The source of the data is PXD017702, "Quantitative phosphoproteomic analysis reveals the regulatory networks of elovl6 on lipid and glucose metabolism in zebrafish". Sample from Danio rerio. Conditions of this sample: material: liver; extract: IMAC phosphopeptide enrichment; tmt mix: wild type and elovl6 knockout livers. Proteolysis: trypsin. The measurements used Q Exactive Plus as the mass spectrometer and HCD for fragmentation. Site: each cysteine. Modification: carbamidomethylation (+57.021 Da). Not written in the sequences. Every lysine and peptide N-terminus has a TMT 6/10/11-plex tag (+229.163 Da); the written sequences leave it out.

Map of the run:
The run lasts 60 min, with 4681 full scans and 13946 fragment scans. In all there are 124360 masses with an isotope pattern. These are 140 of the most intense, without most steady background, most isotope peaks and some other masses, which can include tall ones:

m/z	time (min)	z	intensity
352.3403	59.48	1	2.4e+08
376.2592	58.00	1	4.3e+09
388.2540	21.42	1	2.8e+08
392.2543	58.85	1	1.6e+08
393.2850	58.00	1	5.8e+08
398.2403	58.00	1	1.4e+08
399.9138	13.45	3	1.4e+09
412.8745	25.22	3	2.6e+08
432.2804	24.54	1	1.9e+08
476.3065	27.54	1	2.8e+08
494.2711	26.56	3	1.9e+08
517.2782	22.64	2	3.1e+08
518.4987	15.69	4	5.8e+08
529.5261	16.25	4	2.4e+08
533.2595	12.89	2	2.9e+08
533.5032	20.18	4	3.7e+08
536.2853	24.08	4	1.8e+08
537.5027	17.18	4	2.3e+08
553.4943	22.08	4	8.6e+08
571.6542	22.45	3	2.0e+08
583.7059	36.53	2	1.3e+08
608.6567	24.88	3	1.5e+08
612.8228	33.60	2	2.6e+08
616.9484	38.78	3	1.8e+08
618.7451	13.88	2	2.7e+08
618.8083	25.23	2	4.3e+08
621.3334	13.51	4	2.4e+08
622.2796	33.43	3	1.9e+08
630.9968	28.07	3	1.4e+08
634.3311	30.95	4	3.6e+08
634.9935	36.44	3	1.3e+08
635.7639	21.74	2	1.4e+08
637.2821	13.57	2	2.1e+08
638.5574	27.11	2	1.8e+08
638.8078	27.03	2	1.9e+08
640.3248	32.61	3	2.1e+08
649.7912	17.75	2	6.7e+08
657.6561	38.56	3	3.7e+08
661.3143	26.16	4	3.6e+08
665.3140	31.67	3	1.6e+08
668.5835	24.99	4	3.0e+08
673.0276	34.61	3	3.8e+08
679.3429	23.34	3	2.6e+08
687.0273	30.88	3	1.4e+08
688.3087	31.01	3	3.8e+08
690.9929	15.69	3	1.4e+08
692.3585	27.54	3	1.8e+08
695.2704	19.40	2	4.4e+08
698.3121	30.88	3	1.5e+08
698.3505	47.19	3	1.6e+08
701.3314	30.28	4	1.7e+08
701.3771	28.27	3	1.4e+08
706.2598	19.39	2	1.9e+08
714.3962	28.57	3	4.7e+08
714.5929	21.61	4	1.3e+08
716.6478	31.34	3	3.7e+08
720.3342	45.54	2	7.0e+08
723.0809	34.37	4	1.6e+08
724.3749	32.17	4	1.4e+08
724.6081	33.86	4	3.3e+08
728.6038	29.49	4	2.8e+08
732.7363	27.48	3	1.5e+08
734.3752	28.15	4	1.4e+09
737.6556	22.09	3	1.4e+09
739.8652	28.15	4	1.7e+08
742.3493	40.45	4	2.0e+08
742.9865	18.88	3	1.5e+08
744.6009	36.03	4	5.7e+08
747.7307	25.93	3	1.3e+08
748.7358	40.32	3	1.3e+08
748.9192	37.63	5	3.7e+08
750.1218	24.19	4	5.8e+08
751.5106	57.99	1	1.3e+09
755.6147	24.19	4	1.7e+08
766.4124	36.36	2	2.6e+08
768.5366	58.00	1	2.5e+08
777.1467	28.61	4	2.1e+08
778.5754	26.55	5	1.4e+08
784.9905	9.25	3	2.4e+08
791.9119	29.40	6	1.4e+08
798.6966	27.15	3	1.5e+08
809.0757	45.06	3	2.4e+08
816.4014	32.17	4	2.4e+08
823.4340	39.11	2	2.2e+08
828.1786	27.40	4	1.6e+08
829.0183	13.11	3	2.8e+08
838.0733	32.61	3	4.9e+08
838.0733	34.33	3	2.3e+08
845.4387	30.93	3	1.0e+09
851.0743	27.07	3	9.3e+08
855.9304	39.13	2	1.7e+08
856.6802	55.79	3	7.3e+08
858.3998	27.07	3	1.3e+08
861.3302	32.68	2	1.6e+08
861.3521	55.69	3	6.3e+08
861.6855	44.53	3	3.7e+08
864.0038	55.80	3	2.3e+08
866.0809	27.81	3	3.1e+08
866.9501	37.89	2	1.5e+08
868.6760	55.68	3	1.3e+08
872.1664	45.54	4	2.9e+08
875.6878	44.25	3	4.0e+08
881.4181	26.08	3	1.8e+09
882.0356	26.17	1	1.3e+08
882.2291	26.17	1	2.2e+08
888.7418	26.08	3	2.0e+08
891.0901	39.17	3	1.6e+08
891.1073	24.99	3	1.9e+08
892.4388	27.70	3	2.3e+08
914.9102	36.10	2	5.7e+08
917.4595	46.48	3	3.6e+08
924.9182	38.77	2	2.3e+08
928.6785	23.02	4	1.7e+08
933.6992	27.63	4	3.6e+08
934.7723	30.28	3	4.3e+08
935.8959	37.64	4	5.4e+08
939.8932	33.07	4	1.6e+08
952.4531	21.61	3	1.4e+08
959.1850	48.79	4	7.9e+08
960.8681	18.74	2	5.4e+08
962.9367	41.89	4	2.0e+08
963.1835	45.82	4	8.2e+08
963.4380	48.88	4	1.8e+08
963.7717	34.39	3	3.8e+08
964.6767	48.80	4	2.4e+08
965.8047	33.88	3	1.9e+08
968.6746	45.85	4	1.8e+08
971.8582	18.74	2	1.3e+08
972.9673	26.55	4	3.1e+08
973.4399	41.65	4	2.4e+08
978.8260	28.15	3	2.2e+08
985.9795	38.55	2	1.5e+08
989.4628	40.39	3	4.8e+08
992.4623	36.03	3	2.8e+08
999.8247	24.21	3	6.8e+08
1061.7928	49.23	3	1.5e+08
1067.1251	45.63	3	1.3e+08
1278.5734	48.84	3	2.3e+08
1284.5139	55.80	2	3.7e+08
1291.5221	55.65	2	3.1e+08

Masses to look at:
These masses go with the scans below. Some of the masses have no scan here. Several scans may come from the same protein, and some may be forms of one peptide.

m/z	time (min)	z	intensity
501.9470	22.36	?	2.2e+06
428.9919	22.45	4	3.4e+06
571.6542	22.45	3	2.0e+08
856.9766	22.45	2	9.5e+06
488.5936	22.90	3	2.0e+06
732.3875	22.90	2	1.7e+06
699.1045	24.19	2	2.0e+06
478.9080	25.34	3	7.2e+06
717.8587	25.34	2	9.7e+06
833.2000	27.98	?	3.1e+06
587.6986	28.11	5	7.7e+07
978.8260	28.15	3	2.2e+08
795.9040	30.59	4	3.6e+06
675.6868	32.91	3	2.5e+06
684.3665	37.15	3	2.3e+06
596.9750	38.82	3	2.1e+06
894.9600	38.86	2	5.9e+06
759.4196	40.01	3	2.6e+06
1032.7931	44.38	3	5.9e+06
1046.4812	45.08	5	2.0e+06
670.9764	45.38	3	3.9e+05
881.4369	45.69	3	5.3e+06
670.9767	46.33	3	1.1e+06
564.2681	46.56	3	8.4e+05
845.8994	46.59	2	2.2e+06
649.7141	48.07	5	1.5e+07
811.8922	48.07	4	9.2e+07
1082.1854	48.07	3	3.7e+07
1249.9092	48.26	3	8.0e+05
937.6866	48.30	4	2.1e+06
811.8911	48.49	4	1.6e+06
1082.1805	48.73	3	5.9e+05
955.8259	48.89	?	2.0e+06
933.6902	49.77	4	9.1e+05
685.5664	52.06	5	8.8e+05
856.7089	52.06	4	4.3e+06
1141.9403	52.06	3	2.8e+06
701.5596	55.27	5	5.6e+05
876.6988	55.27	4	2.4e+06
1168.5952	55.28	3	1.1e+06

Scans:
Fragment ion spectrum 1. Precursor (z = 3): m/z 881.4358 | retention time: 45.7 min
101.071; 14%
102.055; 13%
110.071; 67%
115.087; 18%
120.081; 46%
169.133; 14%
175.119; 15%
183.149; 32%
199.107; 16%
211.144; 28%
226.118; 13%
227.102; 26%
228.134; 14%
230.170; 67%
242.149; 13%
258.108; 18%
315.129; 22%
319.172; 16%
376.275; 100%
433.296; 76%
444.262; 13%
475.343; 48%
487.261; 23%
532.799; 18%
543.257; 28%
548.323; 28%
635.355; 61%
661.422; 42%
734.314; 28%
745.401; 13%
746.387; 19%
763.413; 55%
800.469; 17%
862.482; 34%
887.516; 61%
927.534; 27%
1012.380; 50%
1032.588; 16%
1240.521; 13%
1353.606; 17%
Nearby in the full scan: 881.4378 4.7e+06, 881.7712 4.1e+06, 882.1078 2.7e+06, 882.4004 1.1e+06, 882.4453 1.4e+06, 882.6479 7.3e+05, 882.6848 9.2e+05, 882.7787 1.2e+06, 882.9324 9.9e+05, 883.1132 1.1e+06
Best candidate: EWT(ph)TTSGEVLNNNPEWVK
Match confidence: 0.30
Competing matches: EWTT(ph)TSGEVLNNNPEWVK 0.15; EWTTT(ph)SGEVLNNNPEWVK 0.05; EWTTTS(ph)GEVLNNNPEWVK 0.05; none of these 0.45
The peaks do not settle the modification site.
Peak labels for the first candidate:
102.055  imm(E)
230.170  whole tag
376.275  y1
444.262  y5++
475.343  y2
661.422  y3
887.516  y5

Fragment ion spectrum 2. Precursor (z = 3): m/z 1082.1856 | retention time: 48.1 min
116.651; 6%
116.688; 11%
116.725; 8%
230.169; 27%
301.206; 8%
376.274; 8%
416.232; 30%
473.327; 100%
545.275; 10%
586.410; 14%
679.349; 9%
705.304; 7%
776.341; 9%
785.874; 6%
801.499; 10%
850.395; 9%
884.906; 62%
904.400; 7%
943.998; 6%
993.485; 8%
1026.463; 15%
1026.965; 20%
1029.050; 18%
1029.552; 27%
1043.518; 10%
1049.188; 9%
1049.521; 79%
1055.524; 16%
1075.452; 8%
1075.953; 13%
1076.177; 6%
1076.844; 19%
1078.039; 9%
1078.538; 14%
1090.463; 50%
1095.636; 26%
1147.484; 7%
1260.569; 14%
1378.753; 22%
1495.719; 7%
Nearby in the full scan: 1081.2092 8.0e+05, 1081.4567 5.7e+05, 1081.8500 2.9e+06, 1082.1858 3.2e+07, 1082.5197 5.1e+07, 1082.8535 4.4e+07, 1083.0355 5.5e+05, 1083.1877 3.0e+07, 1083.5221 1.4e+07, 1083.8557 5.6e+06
Best candidate: ADECAGAADGLPGRES(ph)PADFFSQLPK
Match confidence: 0.99
Peak labels:
230.169  whole tag
301.206  b1
376.274  y1
416.232  b2
473.327  y2
545.275  b3
586.410  y3
705.304  b4
776.341  b5
785.874  b14++
801.499  y5
850.395  b15++
884.906  b16-H3PO4++
904.400  b7
943.998  y15-H3PO4++
1026.463  b19-H3PO4++
1026.965  b19-H3PO4++ M+1
1029.050  y17-H3PO4++
1029.552  y17-H3PO4++ M+1
1049.521  y16++
1075.452  b19++
1075.953  b19++ M+1
1076.177  precursor-H2O+++
1078.039  y17++
1078.538  y17++ M+1
1090.463  b9
1095.636  y7
1147.484  b10
1260.569  b11
1378.753  y10

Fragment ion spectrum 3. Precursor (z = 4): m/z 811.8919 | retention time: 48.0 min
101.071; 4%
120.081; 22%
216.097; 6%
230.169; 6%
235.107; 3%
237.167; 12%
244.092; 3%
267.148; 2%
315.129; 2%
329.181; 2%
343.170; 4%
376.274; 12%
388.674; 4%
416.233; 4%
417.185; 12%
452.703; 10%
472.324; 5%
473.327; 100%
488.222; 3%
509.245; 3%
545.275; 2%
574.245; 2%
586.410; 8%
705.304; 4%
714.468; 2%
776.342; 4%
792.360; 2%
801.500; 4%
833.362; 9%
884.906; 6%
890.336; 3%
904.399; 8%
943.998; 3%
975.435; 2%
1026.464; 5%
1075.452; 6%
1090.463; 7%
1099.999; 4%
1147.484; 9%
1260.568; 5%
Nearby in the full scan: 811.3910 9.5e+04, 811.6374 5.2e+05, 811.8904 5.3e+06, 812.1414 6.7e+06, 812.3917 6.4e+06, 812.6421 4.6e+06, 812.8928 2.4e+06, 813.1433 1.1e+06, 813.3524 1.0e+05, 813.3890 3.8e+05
Same neutral mass as scan 2, in a different charge state and at about the same time. Shared peaks include scan 2's b9, b10, b11, b19++, y1, y2, y3 and y5.
Best candidate: ADECAGAADGLPGRES(ph)PADFFSQLPK
Match confidence: 0.99
Peak labels:
101.071  imm(Q)
120.081  imm(F)
216.097  internal SQ
230.169  whole tag
235.107  internal FS
237.167  y2++
244.092  internal ADG
315.129  internal GAAD
329.181  internal SQL
343.170  internal GRE
376.274  y1
416.233  b2
473.327  y2
545.275  b3
586.410  y3
705.304  b4
714.468  y4
776.342  b5
801.500  y5
833.362  b6
884.906  b16-H3PO4++
904.399  b7
943.998  y15-H3PO4++
975.435  b8
1026.464  b19-H3PO4++
1075.452  b19++
1090.463  b9
1099.999  b20-H3PO4++
1147.484  b10
1260.568  b11

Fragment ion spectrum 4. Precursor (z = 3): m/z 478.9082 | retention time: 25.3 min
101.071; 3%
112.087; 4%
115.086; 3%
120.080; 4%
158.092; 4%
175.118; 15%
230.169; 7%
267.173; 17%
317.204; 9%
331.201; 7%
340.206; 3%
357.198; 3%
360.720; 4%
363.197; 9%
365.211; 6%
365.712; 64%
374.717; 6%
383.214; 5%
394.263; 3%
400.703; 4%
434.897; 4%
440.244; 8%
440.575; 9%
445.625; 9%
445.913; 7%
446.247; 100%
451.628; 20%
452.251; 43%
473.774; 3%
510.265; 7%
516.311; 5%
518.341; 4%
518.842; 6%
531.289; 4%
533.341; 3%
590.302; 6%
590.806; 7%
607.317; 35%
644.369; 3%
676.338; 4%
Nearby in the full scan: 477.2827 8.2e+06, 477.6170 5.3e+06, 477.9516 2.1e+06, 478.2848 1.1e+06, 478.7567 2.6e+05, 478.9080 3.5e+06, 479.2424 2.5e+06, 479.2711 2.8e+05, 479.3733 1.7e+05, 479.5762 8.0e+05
Best candidate: FRQS(ph)PFSTR
Match confidence: 0.99
Peak labels:
101.071  imm(Q)
112.087  imm(R-NH3)
120.080  imm(F)
158.092  y1-NH3
175.118  y1
230.169  whole tag
267.173  b2++
331.201  b3++
363.197  y3
365.712  b4-H3PO4++
446.247  precursor-H3PO4+++
510.265  y4
516.311  b2-NH3
531.289  b7-H3PO4++
533.341  b2
607.317  y5
644.369  b3-NH3
676.338  y6-H3PO4

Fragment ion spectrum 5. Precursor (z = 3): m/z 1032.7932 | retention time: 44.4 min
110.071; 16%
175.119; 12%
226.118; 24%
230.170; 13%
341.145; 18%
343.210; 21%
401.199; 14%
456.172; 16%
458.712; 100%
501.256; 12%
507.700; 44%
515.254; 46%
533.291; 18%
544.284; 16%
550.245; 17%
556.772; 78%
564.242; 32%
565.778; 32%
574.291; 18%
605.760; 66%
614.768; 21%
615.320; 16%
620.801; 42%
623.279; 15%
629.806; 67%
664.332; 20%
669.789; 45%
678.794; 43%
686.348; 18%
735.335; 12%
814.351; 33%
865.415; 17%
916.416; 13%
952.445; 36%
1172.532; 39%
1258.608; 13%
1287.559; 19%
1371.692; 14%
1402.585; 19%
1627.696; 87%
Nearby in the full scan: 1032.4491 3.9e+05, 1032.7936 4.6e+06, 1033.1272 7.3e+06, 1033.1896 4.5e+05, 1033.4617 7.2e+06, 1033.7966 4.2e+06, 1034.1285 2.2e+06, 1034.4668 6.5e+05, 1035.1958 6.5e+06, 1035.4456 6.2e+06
Best candidate: S(ph)FSMHDLTQIPQDDGYSSYASNPAR
Match confidence: 0.75
Competing matches: SFS(ph)MHDLTQIPQDDGYSSYASNPAR 0.20
The peaks do not settle the modification site.
Peak labels for the first candidate:
110.071  imm(H)
175.119  y1
226.118  internal PQ
230.170  whole tag
341.145  internal PQD
343.210  y3
401.199  b5-H3PO4++
456.172  internal PQDD
458.712  b6-H3PO4++
507.700  b6++
515.254  b7-H3PO4++
533.291  b3-H3PO4
544.284  y5
564.242  b7++
565.778  b8-H3PO4++
605.760  b8-H2O++
614.768  b8++
615.320  y6
629.806  b9-H3PO4++
664.332  b4-H3PO4
669.789  b9-H2O++
678.794  b9++
686.348  b10-H3PO4++
735.335  b10++
814.351  y15++
865.415  y8
916.416  b6-H3PO4
952.445  y9
1172.532  y11
1258.608  b9-H3PO4
1287.559  y12
1371.692  b10-H3PO4
1402.585  y13
1627.696  y15

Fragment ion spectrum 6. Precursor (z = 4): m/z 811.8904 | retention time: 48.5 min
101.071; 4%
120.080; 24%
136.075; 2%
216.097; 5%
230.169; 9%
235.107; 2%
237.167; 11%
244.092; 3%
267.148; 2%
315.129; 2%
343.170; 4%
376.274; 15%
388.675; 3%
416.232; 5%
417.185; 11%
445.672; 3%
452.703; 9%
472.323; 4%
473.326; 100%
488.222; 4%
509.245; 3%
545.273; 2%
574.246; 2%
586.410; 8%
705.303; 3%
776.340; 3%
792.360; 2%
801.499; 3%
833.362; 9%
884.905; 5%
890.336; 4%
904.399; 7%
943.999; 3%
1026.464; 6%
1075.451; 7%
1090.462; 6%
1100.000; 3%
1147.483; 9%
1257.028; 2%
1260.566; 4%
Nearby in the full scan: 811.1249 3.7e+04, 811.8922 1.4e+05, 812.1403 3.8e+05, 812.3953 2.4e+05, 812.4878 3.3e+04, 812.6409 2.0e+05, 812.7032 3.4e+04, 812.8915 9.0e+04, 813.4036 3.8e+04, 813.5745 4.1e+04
The same neutral mass as scan 2, at another charge and at about the same time. Shared peaks include scan 2's b9, b10, b11, b19++, y1, y2, y3 and y5.
Best candidate: ADECAGAADGLPGRES(ph)PADFFSQLPK
Match confidence: 0.99
Peak labels:
101.071  imm(Q)
120.080  imm(F)
216.097  internal SQ
230.169  whole tag
235.107  internal FS
237.167  y2++
244.092  internal ADG
315.129  internal GAAD
343.170  internal GRE
376.274  y1
416.232  b2
473.326  y2
545.273  b3
586.410  y3
705.303  b4
776.340  b5
801.499  y5
833.362  b6
884.905  b16-H3PO4++
904.399  b7
943.999  y15-H3PO4++
1026.464  b19-H3PO4++
1075.451  b19++
1090.462  b9
1100.000  b20-H3PO4++
1147.483  b10
1257.028  b22-H2O++
1260.566  b11

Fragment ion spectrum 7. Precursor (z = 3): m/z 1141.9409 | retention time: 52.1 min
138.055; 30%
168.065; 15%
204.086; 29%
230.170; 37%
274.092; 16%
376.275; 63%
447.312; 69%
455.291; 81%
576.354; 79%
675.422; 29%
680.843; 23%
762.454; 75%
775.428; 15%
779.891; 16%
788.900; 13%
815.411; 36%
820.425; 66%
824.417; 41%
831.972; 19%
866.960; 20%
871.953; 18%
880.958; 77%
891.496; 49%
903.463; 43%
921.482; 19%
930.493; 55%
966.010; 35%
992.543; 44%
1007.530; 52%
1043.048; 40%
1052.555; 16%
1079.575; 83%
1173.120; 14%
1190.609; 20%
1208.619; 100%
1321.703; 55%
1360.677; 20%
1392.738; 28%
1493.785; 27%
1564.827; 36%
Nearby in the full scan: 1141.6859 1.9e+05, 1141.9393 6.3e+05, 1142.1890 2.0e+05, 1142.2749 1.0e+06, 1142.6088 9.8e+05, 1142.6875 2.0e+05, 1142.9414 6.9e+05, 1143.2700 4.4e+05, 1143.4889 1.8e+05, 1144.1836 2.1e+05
Best candidate: RS(ph)PAVTPTTGTPTALVATAIESTESVEAK
Match confidence: 0.98
Peak labels:
230.170  whole tag
376.275  y1
447.312  y2
455.291  b2-H3PO4
576.354  y3
675.422  y4
680.843  b11-H2O++
762.454  y5
775.428  b14-H3PO4++
779.891  b13-H2O++
788.900  b13++
815.411  b14-H2O++
820.425  b5
824.417  b14++
831.972  b15-H3PO4++
871.953  b15-H2O++
880.958  b15++
891.496  y6
903.463  b6-H2O
921.482  b6
930.493  b16++
966.010  b17++
992.543  y7
1007.530  b18-H2O++
1043.048  b19-H2O++
1079.575  y8
1173.120  b21++
1190.609  y9-H2O
1208.619  y9
1321.703  y10
1360.677  b11-H2O
1392.738  y11
1493.785  y12
1564.827  y13

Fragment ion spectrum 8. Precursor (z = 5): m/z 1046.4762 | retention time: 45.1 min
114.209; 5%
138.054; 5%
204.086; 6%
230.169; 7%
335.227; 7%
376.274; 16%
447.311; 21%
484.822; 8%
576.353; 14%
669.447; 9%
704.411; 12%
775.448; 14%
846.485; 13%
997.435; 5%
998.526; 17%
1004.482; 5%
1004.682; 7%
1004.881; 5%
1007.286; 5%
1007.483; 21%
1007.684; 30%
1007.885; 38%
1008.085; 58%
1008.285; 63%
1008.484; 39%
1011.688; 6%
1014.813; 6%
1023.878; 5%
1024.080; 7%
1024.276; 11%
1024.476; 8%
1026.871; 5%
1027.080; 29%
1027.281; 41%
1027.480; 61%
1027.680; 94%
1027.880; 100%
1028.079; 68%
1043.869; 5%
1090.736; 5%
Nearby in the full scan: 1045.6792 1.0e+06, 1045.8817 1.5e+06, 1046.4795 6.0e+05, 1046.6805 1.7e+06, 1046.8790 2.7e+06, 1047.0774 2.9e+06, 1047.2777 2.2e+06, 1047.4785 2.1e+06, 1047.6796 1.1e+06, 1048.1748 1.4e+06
Best candidate: no peptide assigned

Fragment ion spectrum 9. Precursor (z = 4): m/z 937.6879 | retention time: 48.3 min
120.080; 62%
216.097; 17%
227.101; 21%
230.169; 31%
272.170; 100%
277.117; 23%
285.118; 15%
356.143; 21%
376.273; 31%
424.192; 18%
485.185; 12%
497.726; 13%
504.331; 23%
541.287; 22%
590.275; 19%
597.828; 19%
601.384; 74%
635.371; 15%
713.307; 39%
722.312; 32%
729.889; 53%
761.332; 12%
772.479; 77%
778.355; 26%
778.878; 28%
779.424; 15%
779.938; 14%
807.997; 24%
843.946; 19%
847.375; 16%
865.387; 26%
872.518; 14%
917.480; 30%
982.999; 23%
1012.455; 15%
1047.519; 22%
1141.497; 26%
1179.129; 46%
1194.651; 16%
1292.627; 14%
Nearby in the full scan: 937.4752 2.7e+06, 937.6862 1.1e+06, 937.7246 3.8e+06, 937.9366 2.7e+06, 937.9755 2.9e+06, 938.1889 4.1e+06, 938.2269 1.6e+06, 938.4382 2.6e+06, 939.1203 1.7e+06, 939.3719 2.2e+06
Best candidate: M(ox)ADSQSFESNTLEMFEVPVTSSAPRPPQS(ph)PR
Match confidence: 0.90
Peak labels:
120.080  imm(F)
216.097  internal SQ
230.169  whole tag
272.170  y2
277.117  internal FE
729.889  y14-H3PO4++
761.332  y6
778.355  b5
778.878  y14++
779.424  y15-H3PO4++
843.946  y16-H3PO4++
847.375  b6-H2O
865.387  b6
917.480  y17-H3PO4++
982.999  y18-H3PO4++
1012.455  b7
1047.519  y19-H3PO4++
1141.497  b8

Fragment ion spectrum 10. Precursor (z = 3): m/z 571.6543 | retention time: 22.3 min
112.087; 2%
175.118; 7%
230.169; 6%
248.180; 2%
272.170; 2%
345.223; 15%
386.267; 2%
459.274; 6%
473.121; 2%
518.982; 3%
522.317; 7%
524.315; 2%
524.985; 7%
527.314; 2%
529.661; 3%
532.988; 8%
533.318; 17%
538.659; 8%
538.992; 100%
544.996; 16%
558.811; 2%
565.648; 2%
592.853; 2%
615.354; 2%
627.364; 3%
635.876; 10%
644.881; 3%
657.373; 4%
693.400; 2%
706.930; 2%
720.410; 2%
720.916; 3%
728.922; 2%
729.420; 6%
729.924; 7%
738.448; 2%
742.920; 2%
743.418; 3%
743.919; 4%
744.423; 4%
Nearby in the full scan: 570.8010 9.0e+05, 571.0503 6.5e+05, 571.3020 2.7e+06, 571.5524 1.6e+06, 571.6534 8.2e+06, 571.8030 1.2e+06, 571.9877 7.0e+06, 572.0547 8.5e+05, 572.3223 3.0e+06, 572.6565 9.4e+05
Best candidate: RLS(ph)KETDGLR
Match confidence: 0.70
Competing matches: RLSKET(ph)DGLR 0.25
The peaks do not settle the modification site.
Peak labels for the first candidate:
112.087  imm(R-NH3)
175.118  y1
230.169  whole tag
345.223  y3
386.267  b1
538.992  precursor-H3PO4+++
558.811  y8-H3PO4++
565.648  precursor-H2O+++
615.354  y9-H3PO4++
627.364  b6++
635.876  b7-H3PO4++

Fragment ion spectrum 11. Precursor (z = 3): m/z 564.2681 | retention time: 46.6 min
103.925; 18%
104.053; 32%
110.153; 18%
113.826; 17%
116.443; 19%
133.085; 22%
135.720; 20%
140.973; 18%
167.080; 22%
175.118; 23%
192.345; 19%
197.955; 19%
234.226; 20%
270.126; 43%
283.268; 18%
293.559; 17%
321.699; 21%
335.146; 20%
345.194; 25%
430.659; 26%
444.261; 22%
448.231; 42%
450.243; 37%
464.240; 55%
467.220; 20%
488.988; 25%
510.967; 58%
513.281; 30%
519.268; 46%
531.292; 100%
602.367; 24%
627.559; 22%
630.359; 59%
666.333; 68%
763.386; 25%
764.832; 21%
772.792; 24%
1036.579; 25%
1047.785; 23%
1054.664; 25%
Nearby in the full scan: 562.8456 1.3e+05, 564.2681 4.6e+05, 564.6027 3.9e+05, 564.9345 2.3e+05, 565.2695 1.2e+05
Best candidate: DVSVMS(ph)PFALCR
Match confidence: 0.99
Peak labels:
104.053  imm(M)
175.118  y1
335.146  y2
345.194  b1
444.261  b2
448.231  y3
513.281  b3-H2O
519.268  y4
531.292  b3
602.367  a4
630.359  b4
666.333  y5
763.386  y6

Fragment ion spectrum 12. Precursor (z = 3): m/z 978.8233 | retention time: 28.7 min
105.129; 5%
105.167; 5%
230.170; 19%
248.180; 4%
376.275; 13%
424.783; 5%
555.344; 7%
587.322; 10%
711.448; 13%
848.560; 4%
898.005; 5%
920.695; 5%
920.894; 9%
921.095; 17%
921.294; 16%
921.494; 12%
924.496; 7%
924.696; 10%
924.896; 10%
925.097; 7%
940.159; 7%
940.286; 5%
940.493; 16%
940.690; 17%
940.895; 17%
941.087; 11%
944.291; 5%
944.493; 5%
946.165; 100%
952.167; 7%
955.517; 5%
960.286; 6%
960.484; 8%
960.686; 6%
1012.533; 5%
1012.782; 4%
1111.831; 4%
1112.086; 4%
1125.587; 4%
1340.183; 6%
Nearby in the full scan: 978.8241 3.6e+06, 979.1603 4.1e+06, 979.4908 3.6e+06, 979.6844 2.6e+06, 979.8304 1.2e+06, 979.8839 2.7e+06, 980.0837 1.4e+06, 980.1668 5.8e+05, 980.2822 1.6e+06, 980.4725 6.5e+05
Best candidate: IEDVGS(ph)DDEEDTKDKDK
Match confidence: 0.90
Peak labels:
230.170  whole tag
376.275  y1
424.783  y3++
587.322  b3
711.448  y6++
848.560  y3
898.005  y9++
946.165  precursor-H3PO4+++
955.517  y10++
1125.587  y14-H3PO4++

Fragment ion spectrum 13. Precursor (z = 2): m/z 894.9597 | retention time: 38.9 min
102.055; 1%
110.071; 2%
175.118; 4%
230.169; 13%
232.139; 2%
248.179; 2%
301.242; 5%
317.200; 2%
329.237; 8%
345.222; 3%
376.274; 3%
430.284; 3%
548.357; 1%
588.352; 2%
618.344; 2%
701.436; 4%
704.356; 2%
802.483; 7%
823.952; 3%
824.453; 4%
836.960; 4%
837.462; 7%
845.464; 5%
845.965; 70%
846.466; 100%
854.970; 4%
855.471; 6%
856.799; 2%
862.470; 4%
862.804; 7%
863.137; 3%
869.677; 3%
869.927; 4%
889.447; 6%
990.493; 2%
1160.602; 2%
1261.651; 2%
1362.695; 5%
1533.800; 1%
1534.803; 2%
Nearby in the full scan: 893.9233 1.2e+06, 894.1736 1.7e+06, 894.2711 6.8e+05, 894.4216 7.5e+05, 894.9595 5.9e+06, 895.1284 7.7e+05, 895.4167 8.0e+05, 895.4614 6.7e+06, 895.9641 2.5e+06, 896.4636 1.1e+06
Best candidate: VTTGLTPGS(ph)YASLGR
Match confidence: 0.55
Competing matches: VTTGLTPGSYAS(ph)LGR 0.45
The peaks do not settle the modification site.
Peak labels for the first candidate:
175.118  y1
230.169  whole tag
232.139  y2
301.242  a1
329.237  b1
345.222  y3
430.284  b2
588.352  b4
701.436  b5
802.483  b6
845.965  precursor-H3PO4++
846.466  precursor-H3PO4++ M+1
889.447  y9-H3PO4
990.493  y10-H3PO4
1160.602  y12-H3PO4
1261.651  y13-H3PO4
1362.695  y14-H3PO4

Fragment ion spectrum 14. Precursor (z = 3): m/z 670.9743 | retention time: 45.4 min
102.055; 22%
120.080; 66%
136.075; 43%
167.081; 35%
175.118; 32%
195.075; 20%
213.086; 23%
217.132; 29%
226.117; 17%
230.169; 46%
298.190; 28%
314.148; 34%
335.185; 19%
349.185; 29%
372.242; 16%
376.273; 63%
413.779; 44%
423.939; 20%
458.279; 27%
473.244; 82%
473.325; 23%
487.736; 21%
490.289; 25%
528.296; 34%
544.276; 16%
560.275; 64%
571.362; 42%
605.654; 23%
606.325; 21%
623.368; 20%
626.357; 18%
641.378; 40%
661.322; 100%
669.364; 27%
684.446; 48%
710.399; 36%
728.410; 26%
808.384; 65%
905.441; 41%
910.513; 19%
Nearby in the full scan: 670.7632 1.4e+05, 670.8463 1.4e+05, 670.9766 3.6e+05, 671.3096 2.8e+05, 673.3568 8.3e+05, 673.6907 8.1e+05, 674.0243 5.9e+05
Best candidate: AASS(ph)LSLS(ph)PFTSPGGSR
Match confidence: 0.65
Competing matches: AAS(ph)SLSLS(ph)PFTSPGGSR 0.25; AASSLS(ph)LS(ph)PFTSPGGSR 0.10
The peaks do not settle the modification site.
Peak labels for the first candidate:
120.080  imm(F)
175.118  y1
230.169  whole tag
372.242  b2
473.244  y5
487.736  y10-H3PO4++
528.296  b4-H3PO4
544.276  y11-H3PO4++
560.275  y6
641.378  b5-H3PO4
661.322  y7
728.410  b6-H3PO4
808.384  y8
905.441  y9

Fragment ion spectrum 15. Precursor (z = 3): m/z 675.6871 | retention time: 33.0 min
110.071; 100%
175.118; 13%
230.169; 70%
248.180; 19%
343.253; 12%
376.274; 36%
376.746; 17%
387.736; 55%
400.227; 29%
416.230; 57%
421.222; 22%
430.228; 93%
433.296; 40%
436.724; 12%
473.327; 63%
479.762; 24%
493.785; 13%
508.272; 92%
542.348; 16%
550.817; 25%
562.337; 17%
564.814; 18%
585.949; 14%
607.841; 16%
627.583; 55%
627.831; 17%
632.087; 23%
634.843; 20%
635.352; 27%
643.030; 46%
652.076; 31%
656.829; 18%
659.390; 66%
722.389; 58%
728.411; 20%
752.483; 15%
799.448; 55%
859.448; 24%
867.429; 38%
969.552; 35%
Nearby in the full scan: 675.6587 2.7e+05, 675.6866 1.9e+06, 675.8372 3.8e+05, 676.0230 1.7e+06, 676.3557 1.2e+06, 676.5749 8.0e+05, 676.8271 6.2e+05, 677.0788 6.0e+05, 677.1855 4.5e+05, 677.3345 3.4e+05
Best candidate: IYESHVGIAS(ph)PEGK
Match confidence: 0.99
Peak labels:
110.071  imm(H)
230.169  whole tag
343.253  b1
376.274  y1
400.227  y6-H3PO4++
421.222  b5-H2O++
430.228  b5++
433.296  y2
479.762  b6++
508.272  b7++
562.337  y3
564.814  b8++
634.843  b10-H3PO4++
635.352  b3
643.030  precursor-H3PO4+++
659.390  y4
722.389  b4
728.411  y5-H3PO4
799.448  y6-H3PO4
859.448  b5
969.552  y8-H3PO4

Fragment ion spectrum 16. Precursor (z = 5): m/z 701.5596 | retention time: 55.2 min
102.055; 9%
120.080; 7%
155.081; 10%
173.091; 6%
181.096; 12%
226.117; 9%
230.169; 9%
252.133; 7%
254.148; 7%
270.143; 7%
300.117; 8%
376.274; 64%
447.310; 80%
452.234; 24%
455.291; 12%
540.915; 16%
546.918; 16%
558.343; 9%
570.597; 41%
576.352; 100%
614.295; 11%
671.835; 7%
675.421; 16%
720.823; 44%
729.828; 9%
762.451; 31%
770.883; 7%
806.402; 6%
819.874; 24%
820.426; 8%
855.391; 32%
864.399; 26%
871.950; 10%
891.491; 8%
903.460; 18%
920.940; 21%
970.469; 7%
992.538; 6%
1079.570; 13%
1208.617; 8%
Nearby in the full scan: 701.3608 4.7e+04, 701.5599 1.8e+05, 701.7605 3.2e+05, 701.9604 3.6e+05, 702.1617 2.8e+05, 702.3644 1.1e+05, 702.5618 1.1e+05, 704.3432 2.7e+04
Against scan 7, the neutral mass is about 79.96 Da heavier. The peaks in common include that scan's y2, y3, y4, y5, y6, y7, y8 and y9. Moved by the same mass, divided by the ion's charge: scan 7's b14++ to 864.399, b15++ to 920.940, b16++ to 970.469.
Best candidate: RS(ph)PAVT(ph)PTTGTPTALVATAIESTESVEAK
Match confidence: 0.98
Peak labels:
102.055  imm(E)
155.081  internal TA-H2O
173.091  internal TA
230.169  whole tag
252.133  internal PTA-H2O
270.143  internal PTA
376.274  y1
447.310  y2
452.234  b6-H3PO4++
455.291  b2-H3PO4
558.343  y3-H2O
576.352  y3
675.421  y4
720.823  b11-H2O++
729.828  b11++
762.451  y5
819.874  b13-H2O++
820.426  b5
855.391  b14-H2O++
864.399  b14++
871.950  b15-H3PO4++
891.491  y6
903.460  b6-H3PO4
920.940  b15++
970.469  b16++
992.538  y7
1079.570  y8
1208.617  y9

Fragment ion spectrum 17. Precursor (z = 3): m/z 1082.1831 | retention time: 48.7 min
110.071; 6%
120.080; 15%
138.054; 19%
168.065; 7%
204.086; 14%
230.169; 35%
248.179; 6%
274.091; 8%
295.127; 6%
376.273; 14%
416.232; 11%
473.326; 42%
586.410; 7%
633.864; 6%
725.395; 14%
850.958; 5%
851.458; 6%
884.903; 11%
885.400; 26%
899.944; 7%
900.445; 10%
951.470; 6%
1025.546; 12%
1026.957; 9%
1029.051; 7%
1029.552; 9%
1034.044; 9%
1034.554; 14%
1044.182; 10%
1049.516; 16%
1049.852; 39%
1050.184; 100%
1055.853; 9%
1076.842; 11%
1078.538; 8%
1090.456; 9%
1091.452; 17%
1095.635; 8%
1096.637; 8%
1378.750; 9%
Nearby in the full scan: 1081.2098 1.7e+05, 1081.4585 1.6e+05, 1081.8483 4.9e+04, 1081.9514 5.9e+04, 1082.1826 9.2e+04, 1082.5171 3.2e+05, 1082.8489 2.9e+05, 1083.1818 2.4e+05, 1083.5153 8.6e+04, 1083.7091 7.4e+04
Same neutral mass as scan 6, at another charge and at about the same time. Recurring here: that scan's b2, b9, y1, y2 and y3.
Best candidate: ADECAGAADGLPGRES(ph)PADFFSQLPK
Match confidence: 0.90
Peak labels:
120.080  imm(F)
230.169  whole tag
376.273  y1
416.232  b2
473.326  y2
586.410  y3
884.903  b16-H3PO4++
1029.051  y17-H3PO4++
1029.552  y17-H3PO4++ M+1
1090.456  b9
1095.635  y7
1096.637  y7 M+1
1378.750  y10

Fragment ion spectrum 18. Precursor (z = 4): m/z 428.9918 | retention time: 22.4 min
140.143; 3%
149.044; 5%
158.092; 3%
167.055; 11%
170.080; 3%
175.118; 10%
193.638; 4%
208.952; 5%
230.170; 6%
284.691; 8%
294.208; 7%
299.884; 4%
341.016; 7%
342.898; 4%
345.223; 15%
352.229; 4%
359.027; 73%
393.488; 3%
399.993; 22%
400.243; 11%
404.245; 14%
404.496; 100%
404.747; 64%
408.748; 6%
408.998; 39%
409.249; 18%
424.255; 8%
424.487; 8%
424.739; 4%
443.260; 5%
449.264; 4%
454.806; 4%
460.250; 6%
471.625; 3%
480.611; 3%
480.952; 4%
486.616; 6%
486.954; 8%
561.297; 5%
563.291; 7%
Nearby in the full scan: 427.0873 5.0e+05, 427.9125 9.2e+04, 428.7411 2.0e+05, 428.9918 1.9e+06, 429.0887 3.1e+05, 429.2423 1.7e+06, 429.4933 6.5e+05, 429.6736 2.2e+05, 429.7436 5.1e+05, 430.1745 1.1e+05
Best candidate: RLS(ph)KETDGLR
Match confidence: 0.95
Peak labels:
158.092  y1-NH3
175.118  y1
193.638  b1++
230.170  whole tag
284.691  b3-H3PO4++
345.223  y3
404.496  precursor-H3PO4++++
404.747  precursor-H3PO4++++ M+1
424.487  precursor-H2O++++
424.739  precursor-H2O++++ M+1
460.250  y4
561.297  y5

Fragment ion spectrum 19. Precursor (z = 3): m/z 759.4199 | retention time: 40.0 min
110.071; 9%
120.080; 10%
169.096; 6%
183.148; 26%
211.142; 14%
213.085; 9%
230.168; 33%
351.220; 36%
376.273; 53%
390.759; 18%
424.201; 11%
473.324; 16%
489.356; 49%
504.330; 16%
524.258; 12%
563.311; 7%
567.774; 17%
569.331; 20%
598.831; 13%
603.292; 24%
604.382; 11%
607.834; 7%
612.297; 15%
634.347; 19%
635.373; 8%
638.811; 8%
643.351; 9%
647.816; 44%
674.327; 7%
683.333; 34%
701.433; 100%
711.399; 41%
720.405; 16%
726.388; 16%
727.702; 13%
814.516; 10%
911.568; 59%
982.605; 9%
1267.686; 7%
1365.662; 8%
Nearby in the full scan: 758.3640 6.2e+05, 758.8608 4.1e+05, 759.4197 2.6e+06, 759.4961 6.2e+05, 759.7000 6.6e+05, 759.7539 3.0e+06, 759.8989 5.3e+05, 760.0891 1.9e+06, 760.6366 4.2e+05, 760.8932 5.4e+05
Best candidate: NRS(ph)PTSLSAAAPLPDLK
Match confidence: 0.70
Competing matches: NRSPTS(ph)LSAAAPLPDLK 0.15; NRSPTSLS(ph)AAAPLPDLK 0.10
The peaks do not settle the modification site.
Peak labels for the first candidate:
169.096  internal AP
183.148  internal PL-CO
211.142  internal PL
213.085  internal PD
230.168  whole tag
351.220  y4++
376.273  y1
424.201  b5-H2O++
489.356  y2
524.258  b7-H2O++
563.311  b9-H3PO4++
567.774  b8-H2O++
569.331  b3-H3PO4
598.831  b10-H3PO4++
603.292  b9-H2O++
604.382  y3
612.297  b9++
634.347  b11-H3PO4++
638.811  b10-H2O++
647.816  b10++
674.327  b11-H2O++
683.333  b11++
701.433  y4
814.516  y5
911.568  y6
982.605  y7
1267.686  b11-H3PO4
1365.662  b11

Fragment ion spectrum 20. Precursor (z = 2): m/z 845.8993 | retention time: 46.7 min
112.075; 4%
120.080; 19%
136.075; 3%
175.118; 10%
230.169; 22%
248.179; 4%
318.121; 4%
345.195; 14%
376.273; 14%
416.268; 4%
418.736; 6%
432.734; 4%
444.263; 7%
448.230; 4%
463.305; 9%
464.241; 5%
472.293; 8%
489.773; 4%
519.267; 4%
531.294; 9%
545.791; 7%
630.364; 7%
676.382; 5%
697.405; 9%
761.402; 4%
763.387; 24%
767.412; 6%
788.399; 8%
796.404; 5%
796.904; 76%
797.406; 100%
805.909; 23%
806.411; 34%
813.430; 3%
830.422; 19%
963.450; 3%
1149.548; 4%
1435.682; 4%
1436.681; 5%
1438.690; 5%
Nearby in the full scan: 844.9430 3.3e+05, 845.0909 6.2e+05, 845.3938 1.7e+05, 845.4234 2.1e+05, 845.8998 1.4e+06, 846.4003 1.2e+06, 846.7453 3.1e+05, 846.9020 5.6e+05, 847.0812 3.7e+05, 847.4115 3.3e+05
The same neutral mass as scan 11, in a different charge state and at about the same time. The peaks in common include that scan's b1, b2, b3, b4, y1, y3, y4 and y6.
Best candidate: DVSVMS(ph)PFALCR
Match confidence: 0.99
Peak labels:
120.080  imm(F)
175.118  y1
230.169  whole tag
318.121  y2-NH3
345.195  b1
416.268  a2
444.263  b2
448.230  y3
519.267  y4
531.294  b3
630.364  b4
761.402  b5
763.387  y6
796.904  precursor-H3PO4++
797.406  precursor-H3PO4++ M+1
830.422  b6-H3PO4
963.450  y8-H3PO4
1149.548  y10-H3PO4

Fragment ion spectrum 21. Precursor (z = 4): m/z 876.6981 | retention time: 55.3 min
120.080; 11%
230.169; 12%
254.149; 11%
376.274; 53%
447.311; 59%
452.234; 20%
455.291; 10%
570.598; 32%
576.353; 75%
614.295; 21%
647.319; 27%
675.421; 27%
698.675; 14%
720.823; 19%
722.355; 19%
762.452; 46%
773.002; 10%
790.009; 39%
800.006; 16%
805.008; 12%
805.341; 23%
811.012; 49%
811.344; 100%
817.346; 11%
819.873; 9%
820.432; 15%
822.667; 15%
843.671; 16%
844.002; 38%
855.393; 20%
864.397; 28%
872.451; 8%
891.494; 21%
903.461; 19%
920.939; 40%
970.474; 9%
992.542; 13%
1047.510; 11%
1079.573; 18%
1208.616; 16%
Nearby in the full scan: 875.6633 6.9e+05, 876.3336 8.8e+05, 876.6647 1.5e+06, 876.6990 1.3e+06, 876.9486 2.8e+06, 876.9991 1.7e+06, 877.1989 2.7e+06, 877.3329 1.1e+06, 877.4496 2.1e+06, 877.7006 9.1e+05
The same neutral mass as scan 16, at another charge and at about the same time. Recurring here: scan 16's y2, y3, y4, y5, y6, y7, y8 and y9.
Best candidate: RS(ph)PAVT(ph)PTTGTPTALVATAIESTESVEAK
Match confidence: 0.95
Peak labels:
230.169  whole tag
376.274  y1
447.311  y2
452.234  b6-H3PO4++
455.291  b2-H3PO4
576.353  y3
675.421  y4
720.823  b11-H2O++
762.452  y5
819.873  b13-H2O++
820.432  b5
855.393  b14-H2O++
864.397  b14++
891.494  y6
903.461  b6-H3PO4
920.939  b15++
970.474  b16++
992.542  y7
1047.510  b18-H2O++
1079.573  y8
1208.616  y9

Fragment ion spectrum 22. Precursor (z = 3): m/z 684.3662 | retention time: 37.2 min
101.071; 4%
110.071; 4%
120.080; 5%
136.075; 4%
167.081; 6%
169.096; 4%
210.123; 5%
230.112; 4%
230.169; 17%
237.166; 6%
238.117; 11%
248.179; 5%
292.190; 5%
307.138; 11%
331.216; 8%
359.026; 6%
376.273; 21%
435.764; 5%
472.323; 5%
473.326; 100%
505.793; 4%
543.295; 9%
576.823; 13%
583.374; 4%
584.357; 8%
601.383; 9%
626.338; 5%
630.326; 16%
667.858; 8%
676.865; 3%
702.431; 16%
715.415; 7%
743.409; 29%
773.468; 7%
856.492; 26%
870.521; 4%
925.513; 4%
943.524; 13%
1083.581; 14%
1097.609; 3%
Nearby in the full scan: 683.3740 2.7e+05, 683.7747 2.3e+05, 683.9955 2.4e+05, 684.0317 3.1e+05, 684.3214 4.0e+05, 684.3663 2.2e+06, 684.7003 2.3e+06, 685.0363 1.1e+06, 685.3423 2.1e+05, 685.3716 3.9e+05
Best candidate: TPDSILSAS(ph)PATQPK
Match confidence: 0.99
Peak labels:
101.071  imm(Q)
169.096  internal PA
230.112  internal TQ
230.169  whole tag
237.166  y2++
331.216  b1
376.273  y1
435.764  y6++
473.326  y2
505.793  y8-H3PO4++
543.295  b3
583.374  y3-H2O
584.357  y3-NH3
601.383  y3
630.326  b4
702.431  y4
715.415  a5
743.409  b5
773.468  y5
856.492  b6
870.521  y6
925.513  b7-H2O
943.524  b7
1083.581  b9-H3PO4
1097.609  y9-H3PO4

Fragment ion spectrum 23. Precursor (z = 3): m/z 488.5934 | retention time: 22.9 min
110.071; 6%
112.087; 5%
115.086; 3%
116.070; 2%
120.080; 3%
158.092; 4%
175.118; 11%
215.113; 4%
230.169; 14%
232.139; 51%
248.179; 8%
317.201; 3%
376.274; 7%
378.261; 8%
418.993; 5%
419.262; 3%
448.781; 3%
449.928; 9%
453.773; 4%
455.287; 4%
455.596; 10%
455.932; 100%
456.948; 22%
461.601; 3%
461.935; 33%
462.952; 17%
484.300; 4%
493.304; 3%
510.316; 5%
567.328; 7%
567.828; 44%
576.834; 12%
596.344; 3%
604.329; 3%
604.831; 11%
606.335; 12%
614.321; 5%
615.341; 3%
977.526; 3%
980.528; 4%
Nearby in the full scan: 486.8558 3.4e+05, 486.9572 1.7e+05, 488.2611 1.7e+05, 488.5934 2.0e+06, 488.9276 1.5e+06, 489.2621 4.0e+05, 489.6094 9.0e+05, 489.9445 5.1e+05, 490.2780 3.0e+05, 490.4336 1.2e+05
Best candidate: SYKS(ph)LDGR
Match confidence: 0.90
Peak labels:
112.087  imm(R-NH3)
158.092  y1-NH3
175.118  y1
215.113  y2-NH3
230.169  whole tag
232.139  y2
317.201  b1
419.262  b3++
453.773  b4-H3PO4++
455.932  precursor-H3PO4+++
510.316  b5-H3PO4++
567.828  b6-H3PO4++
596.344  b7-H3PO4++

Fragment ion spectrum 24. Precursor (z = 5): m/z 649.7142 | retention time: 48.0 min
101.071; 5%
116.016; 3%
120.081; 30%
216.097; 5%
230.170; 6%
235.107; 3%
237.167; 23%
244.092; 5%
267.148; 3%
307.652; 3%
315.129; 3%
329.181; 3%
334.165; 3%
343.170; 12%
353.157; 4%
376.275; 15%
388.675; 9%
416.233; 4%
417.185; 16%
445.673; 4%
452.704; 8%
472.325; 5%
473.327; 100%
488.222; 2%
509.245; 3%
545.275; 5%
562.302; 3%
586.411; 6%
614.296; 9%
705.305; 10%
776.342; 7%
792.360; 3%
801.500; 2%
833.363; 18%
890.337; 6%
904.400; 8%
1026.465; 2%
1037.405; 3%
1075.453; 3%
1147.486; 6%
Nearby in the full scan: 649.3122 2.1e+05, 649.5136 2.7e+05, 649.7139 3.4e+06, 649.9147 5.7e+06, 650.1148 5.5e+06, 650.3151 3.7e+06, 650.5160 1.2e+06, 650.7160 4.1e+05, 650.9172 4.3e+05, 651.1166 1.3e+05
The same neutral mass as scan 2, in a different charge state and at about the same time. Shared peaks include that scan's b5, b7, b10, b19++, y1, y2, y3 and y5.
Best candidate: ADECAGAADGLPGRES(ph)PADFFSQLPK
Match confidence: 0.90
Peak labels:
101.071  imm(Q)
120.081  imm(F)
216.097  internal SQ
230.170  whole tag
235.107  internal FS
237.167  y2++
244.092  internal ADG
315.129  internal GAAD
329.181  internal SQL
343.170  internal GRE
376.275  y1
416.233  b2
473.327  y2
545.275  b3
586.411  y3
705.305  b4
776.342  b5
801.500  y5
833.363  b6
904.400  b7
1026.465  b19-H3PO4++
1075.453  b19++
1147.486  b10

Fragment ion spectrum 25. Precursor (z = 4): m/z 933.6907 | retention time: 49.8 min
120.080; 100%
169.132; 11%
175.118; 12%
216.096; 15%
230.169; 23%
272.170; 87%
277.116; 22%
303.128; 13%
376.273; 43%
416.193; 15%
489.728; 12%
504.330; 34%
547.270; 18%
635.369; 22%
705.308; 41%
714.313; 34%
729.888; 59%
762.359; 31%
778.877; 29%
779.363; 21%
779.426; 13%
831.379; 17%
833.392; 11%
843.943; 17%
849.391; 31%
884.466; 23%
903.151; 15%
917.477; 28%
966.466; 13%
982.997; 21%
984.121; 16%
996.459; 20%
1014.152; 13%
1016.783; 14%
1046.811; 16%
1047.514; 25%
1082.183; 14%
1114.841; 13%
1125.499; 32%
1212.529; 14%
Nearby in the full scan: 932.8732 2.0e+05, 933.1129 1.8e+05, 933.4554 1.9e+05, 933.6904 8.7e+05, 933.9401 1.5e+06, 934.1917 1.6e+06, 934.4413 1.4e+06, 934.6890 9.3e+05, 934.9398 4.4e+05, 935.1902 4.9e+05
Against scan 9, this peptide measures about 15.99 Da lighter. Recurring here: scan 9's y2 and y14++. Moved by the same mass: scan 9's b5 to 762.359, b6 to 849.391, b7 to 996.459, b8 to 1125.499.
Best candidate: MADSQSFESNTLEMFEVPVTSSAPRPPQS(ph)PR
Match confidence: 0.70
Competing matches: MADSQSFESNTLEMFEVPVTS(ph)SAPRPPQSPR 0.05; MADSQSFESNTLEMFEVPVTSS(ph)APRPPQSPR 0.05; none of these 0.20
The peaks do not settle the modification site.
Peak labels for the first candidate:
120.080  imm(F)
175.118  y1
216.096  internal SQ
230.169  whole tag
272.170  y2
277.116  internal FE
303.128  internal SQS
547.270  b3
729.888  y14-H3PO4++
762.359  b5
778.877  y14++
779.426  y15-H3PO4++
831.379  b6-H2O
843.943  y16-H3PO4++
849.391  b6
917.477  y17-H3PO4++
966.466  y17++
982.997  y18-H3PO4++
996.459  b7
1047.514  y19-H3PO4++
1125.499  b8
1212.529  b9

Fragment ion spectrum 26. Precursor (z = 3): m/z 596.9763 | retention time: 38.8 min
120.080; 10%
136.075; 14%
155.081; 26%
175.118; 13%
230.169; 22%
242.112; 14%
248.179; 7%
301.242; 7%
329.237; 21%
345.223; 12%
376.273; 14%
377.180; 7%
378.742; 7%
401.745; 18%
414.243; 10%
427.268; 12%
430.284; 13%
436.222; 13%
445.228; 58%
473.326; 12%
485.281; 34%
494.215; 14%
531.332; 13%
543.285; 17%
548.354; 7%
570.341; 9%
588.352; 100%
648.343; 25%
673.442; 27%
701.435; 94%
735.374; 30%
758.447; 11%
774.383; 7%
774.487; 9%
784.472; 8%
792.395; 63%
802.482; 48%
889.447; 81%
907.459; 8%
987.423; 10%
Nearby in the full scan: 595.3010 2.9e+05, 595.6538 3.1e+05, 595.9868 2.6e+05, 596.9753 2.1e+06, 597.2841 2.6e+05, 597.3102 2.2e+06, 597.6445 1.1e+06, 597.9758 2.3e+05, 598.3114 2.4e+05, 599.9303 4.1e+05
Best candidate: VTTGLTPGSYAS(ph)LGR
Match confidence: 0.99
Peak labels:
136.075  imm(Y)
155.081  internal PG
175.118  y1
230.169  whole tag
242.112  internal PGS
301.242  a1
329.237  b1
345.223  y3
414.243  y4-H3PO4
430.284  b2
445.228  y9-H3PO4++
485.281  y5-H3PO4
494.215  y9++
531.332  b3
570.341  b4-H2O
588.352  b4
648.343  y6-H3PO4
673.442  a5
701.435  b5
735.374  y7-H3PO4
774.487  a6
784.472  b6-H2O
792.395  y8-H3PO4
802.482  b6
889.447  y9-H3PO4
987.423  y9

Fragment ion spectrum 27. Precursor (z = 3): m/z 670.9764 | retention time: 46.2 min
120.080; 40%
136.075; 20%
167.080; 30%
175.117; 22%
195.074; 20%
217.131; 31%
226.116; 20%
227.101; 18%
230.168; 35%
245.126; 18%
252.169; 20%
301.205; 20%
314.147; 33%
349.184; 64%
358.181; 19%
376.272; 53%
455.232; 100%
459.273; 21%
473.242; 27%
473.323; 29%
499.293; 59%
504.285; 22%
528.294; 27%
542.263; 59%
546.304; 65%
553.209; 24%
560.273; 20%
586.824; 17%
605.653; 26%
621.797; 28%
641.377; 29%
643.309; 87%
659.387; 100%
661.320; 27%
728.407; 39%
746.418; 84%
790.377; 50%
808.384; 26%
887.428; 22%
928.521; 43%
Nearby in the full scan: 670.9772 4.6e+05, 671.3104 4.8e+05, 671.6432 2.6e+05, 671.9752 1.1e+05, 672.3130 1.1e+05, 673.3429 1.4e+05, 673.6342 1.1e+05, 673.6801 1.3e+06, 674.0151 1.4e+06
Best candidate: AASSLSLS(ph)PFTSPGGS(ph)R
Match confidence: 0.95
Peak labels:
120.080  imm(F)
175.117  y1
217.131  internal PF-CO
230.168  whole tag
245.126  internal PF
301.205  b1
358.181  y4-H3PO4
455.232  y5-H3PO4
459.273  b3
528.294  b4-H2O
542.263  y6-H3PO4
546.304  b4
553.209  y5
641.377  b5-H2O
643.309  y7-H3PO4
659.387  b5
728.407  b6-H2O
746.418  b6
790.377  y8-H3PO4
887.428  y9-H3PO4
928.521  b8-H3PO4

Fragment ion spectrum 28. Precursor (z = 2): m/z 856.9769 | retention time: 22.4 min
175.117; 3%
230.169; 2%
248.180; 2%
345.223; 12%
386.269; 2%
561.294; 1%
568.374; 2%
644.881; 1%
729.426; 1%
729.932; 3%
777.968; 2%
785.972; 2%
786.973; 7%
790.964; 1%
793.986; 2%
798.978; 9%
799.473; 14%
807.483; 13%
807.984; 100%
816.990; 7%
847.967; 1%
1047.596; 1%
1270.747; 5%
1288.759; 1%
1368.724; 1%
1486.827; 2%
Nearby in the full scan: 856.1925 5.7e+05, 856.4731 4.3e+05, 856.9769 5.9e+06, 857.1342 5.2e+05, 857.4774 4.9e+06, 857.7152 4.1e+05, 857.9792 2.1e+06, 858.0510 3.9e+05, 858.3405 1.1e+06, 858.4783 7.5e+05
Same neutral mass as scan 18, in a different charge state and at about the same time. Shared peaks include that scan's y1, y3 and y5.
Best candidate: RLS(ph)KETDGLR
Match confidence: 0.99
Peak labels:
175.117  y1
230.169  whole tag
345.223  y3
386.269  b1
561.294  y5
568.374  b3-H3PO4
807.984  precursor-H3PO4++
847.967  precursor-H2O++
1047.596  y7
1270.747  b7-H3PO4
1368.724  b7

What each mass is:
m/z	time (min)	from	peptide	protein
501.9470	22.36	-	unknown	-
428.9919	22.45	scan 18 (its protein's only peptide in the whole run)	RLS(ph)KETDGLR	haao (rests on one peptide)
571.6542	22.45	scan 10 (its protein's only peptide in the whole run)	RLS(ph)KETDGLR (site uncertain)	haao (rests on one peptide)
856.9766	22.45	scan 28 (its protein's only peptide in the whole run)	RLS(ph)KETDGLR	haao (rests on one peptide)
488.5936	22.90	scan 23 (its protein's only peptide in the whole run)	SYKS(ph)LDGR	kansl1a (rests on one peptide)
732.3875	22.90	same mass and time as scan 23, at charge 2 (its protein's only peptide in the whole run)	SYKS(ph)LDGR	kansl1a (rests on one peptide)
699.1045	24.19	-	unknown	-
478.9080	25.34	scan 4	FRQS(ph)PFSTR	znf827
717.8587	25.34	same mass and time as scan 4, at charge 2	FRQS(ph)PFSTR	znf827
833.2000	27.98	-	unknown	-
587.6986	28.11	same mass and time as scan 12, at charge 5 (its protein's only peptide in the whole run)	IEDVGS(ph)DDEEDTKDKDK	hsp90ab1 (rests on one peptide)
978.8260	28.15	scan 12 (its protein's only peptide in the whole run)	IEDVGS(ph)DDEEDTKDKDK	hsp90ab1 (rests on one peptide)
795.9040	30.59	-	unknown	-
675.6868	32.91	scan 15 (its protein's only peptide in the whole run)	IYESHVGIAS(ph)PEGK	gbe1b (rests on one peptide)
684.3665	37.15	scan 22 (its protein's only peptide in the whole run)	TPDSILSAS(ph)PATQPK	Uncharacterized protein isoform X1 (A0AC58HZZ5) (rests on one peptide)
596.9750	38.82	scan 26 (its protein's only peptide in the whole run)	VTTGLTPGSYAS(ph)LGR	clasp2 (rests on one peptide)
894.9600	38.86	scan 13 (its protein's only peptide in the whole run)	VTTGLTPGS(ph)YASLGR (site uncertain)	clasp2 (rests on one peptide)
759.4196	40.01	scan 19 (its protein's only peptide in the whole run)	NRS(ph)PTSLSAAAPLPDLK (site uncertain)	mapta (rests on one peptide)
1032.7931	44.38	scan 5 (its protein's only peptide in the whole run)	S(ph)FSMHDLTQIPQDDGYSSYASNPAR (site uncertain)	reep3 (rests on one peptide)
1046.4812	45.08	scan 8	unknown	-
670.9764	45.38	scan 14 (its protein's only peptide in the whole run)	AASS(ph)LSLS(ph)PFTSPGGSR (site uncertain)	pom121 (rests on one peptide)
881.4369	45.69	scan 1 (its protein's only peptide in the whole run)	EWT(ph)TTSGEVLNNNPEWVK (only a guess)	cant1a, if the peptide is right (rests on one peptide)
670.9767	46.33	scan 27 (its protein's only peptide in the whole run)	AASSLSLS(ph)PFTSPGGS(ph)R	pom121 (rests on one peptide)
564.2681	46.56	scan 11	DVSVMS(ph)PFALCR	znf827
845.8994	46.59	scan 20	DVSVMS(ph)PFALCR	znf827
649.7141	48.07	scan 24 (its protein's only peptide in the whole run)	ADECAGAADGLPGRES(ph)PADFFSQLPK	sec31b (rests on one peptide)
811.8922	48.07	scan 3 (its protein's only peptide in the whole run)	ADECAGAADGLPGRES(ph)PADFFSQLPK	sec31b (rests on one peptide)
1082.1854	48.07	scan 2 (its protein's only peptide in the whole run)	ADECAGAADGLPGRES(ph)PADFFSQLPK	sec31b (rests on one peptide)
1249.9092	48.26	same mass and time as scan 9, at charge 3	M(ox)ADSQSFESNTLEMFEVPVTSSAPRPPQS(ph)PR	tprb
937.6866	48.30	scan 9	M(ox)ADSQSFESNTLEMFEVPVTSSAPRPPQS(ph)PR	tprb
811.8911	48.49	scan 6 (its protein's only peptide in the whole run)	ADECAGAADGLPGRES(ph)PADFFSQLPK	sec31b (rests on one peptide)
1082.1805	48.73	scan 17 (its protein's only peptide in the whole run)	ADECAGAADGLPGRES(ph)PADFFSQLPK	sec31b (rests on one peptide)
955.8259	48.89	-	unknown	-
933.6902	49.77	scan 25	MADSQSFESNTLEMFEVPVTSSAPRPPQS(ph)PR (site uncertain)	tprb
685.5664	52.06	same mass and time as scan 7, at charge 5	RS(ph)PAVTPTTGTPTALVATAIESTESVEAK	tprb
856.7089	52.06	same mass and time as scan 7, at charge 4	RS(ph)PAVTPTTGTPTALVATAIESTESVEAK	tprb
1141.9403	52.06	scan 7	RS(ph)PAVTPTTGTPTALVATAIESTESVEAK	tprb
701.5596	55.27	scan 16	RS(ph)PAVT(ph)PTTGTPTALVATAIESTESVEAK	tprb
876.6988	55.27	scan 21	RS(ph)PAVT(ph)PTTGTPTALVATAIESTESVEAK	tprb
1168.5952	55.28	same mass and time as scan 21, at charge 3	RS(ph)PAVT(ph)PTTGTPTALVATAIESTESVEAK	tprb

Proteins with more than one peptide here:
- Scans 4, 11 and 20: 2 peptides of Zinc finger protein 827 (znf827, A0A8M2B762). These scans cover residues 584-595 and 824-832 of its 1424 residues.
- Scans 7, 9, 16, 21 and 25: 2 peptides of Nucleoprotein TPR (tprb, Q5RI09). These scans cover residues 646-674 and 2047-2077 of its 2352 residues.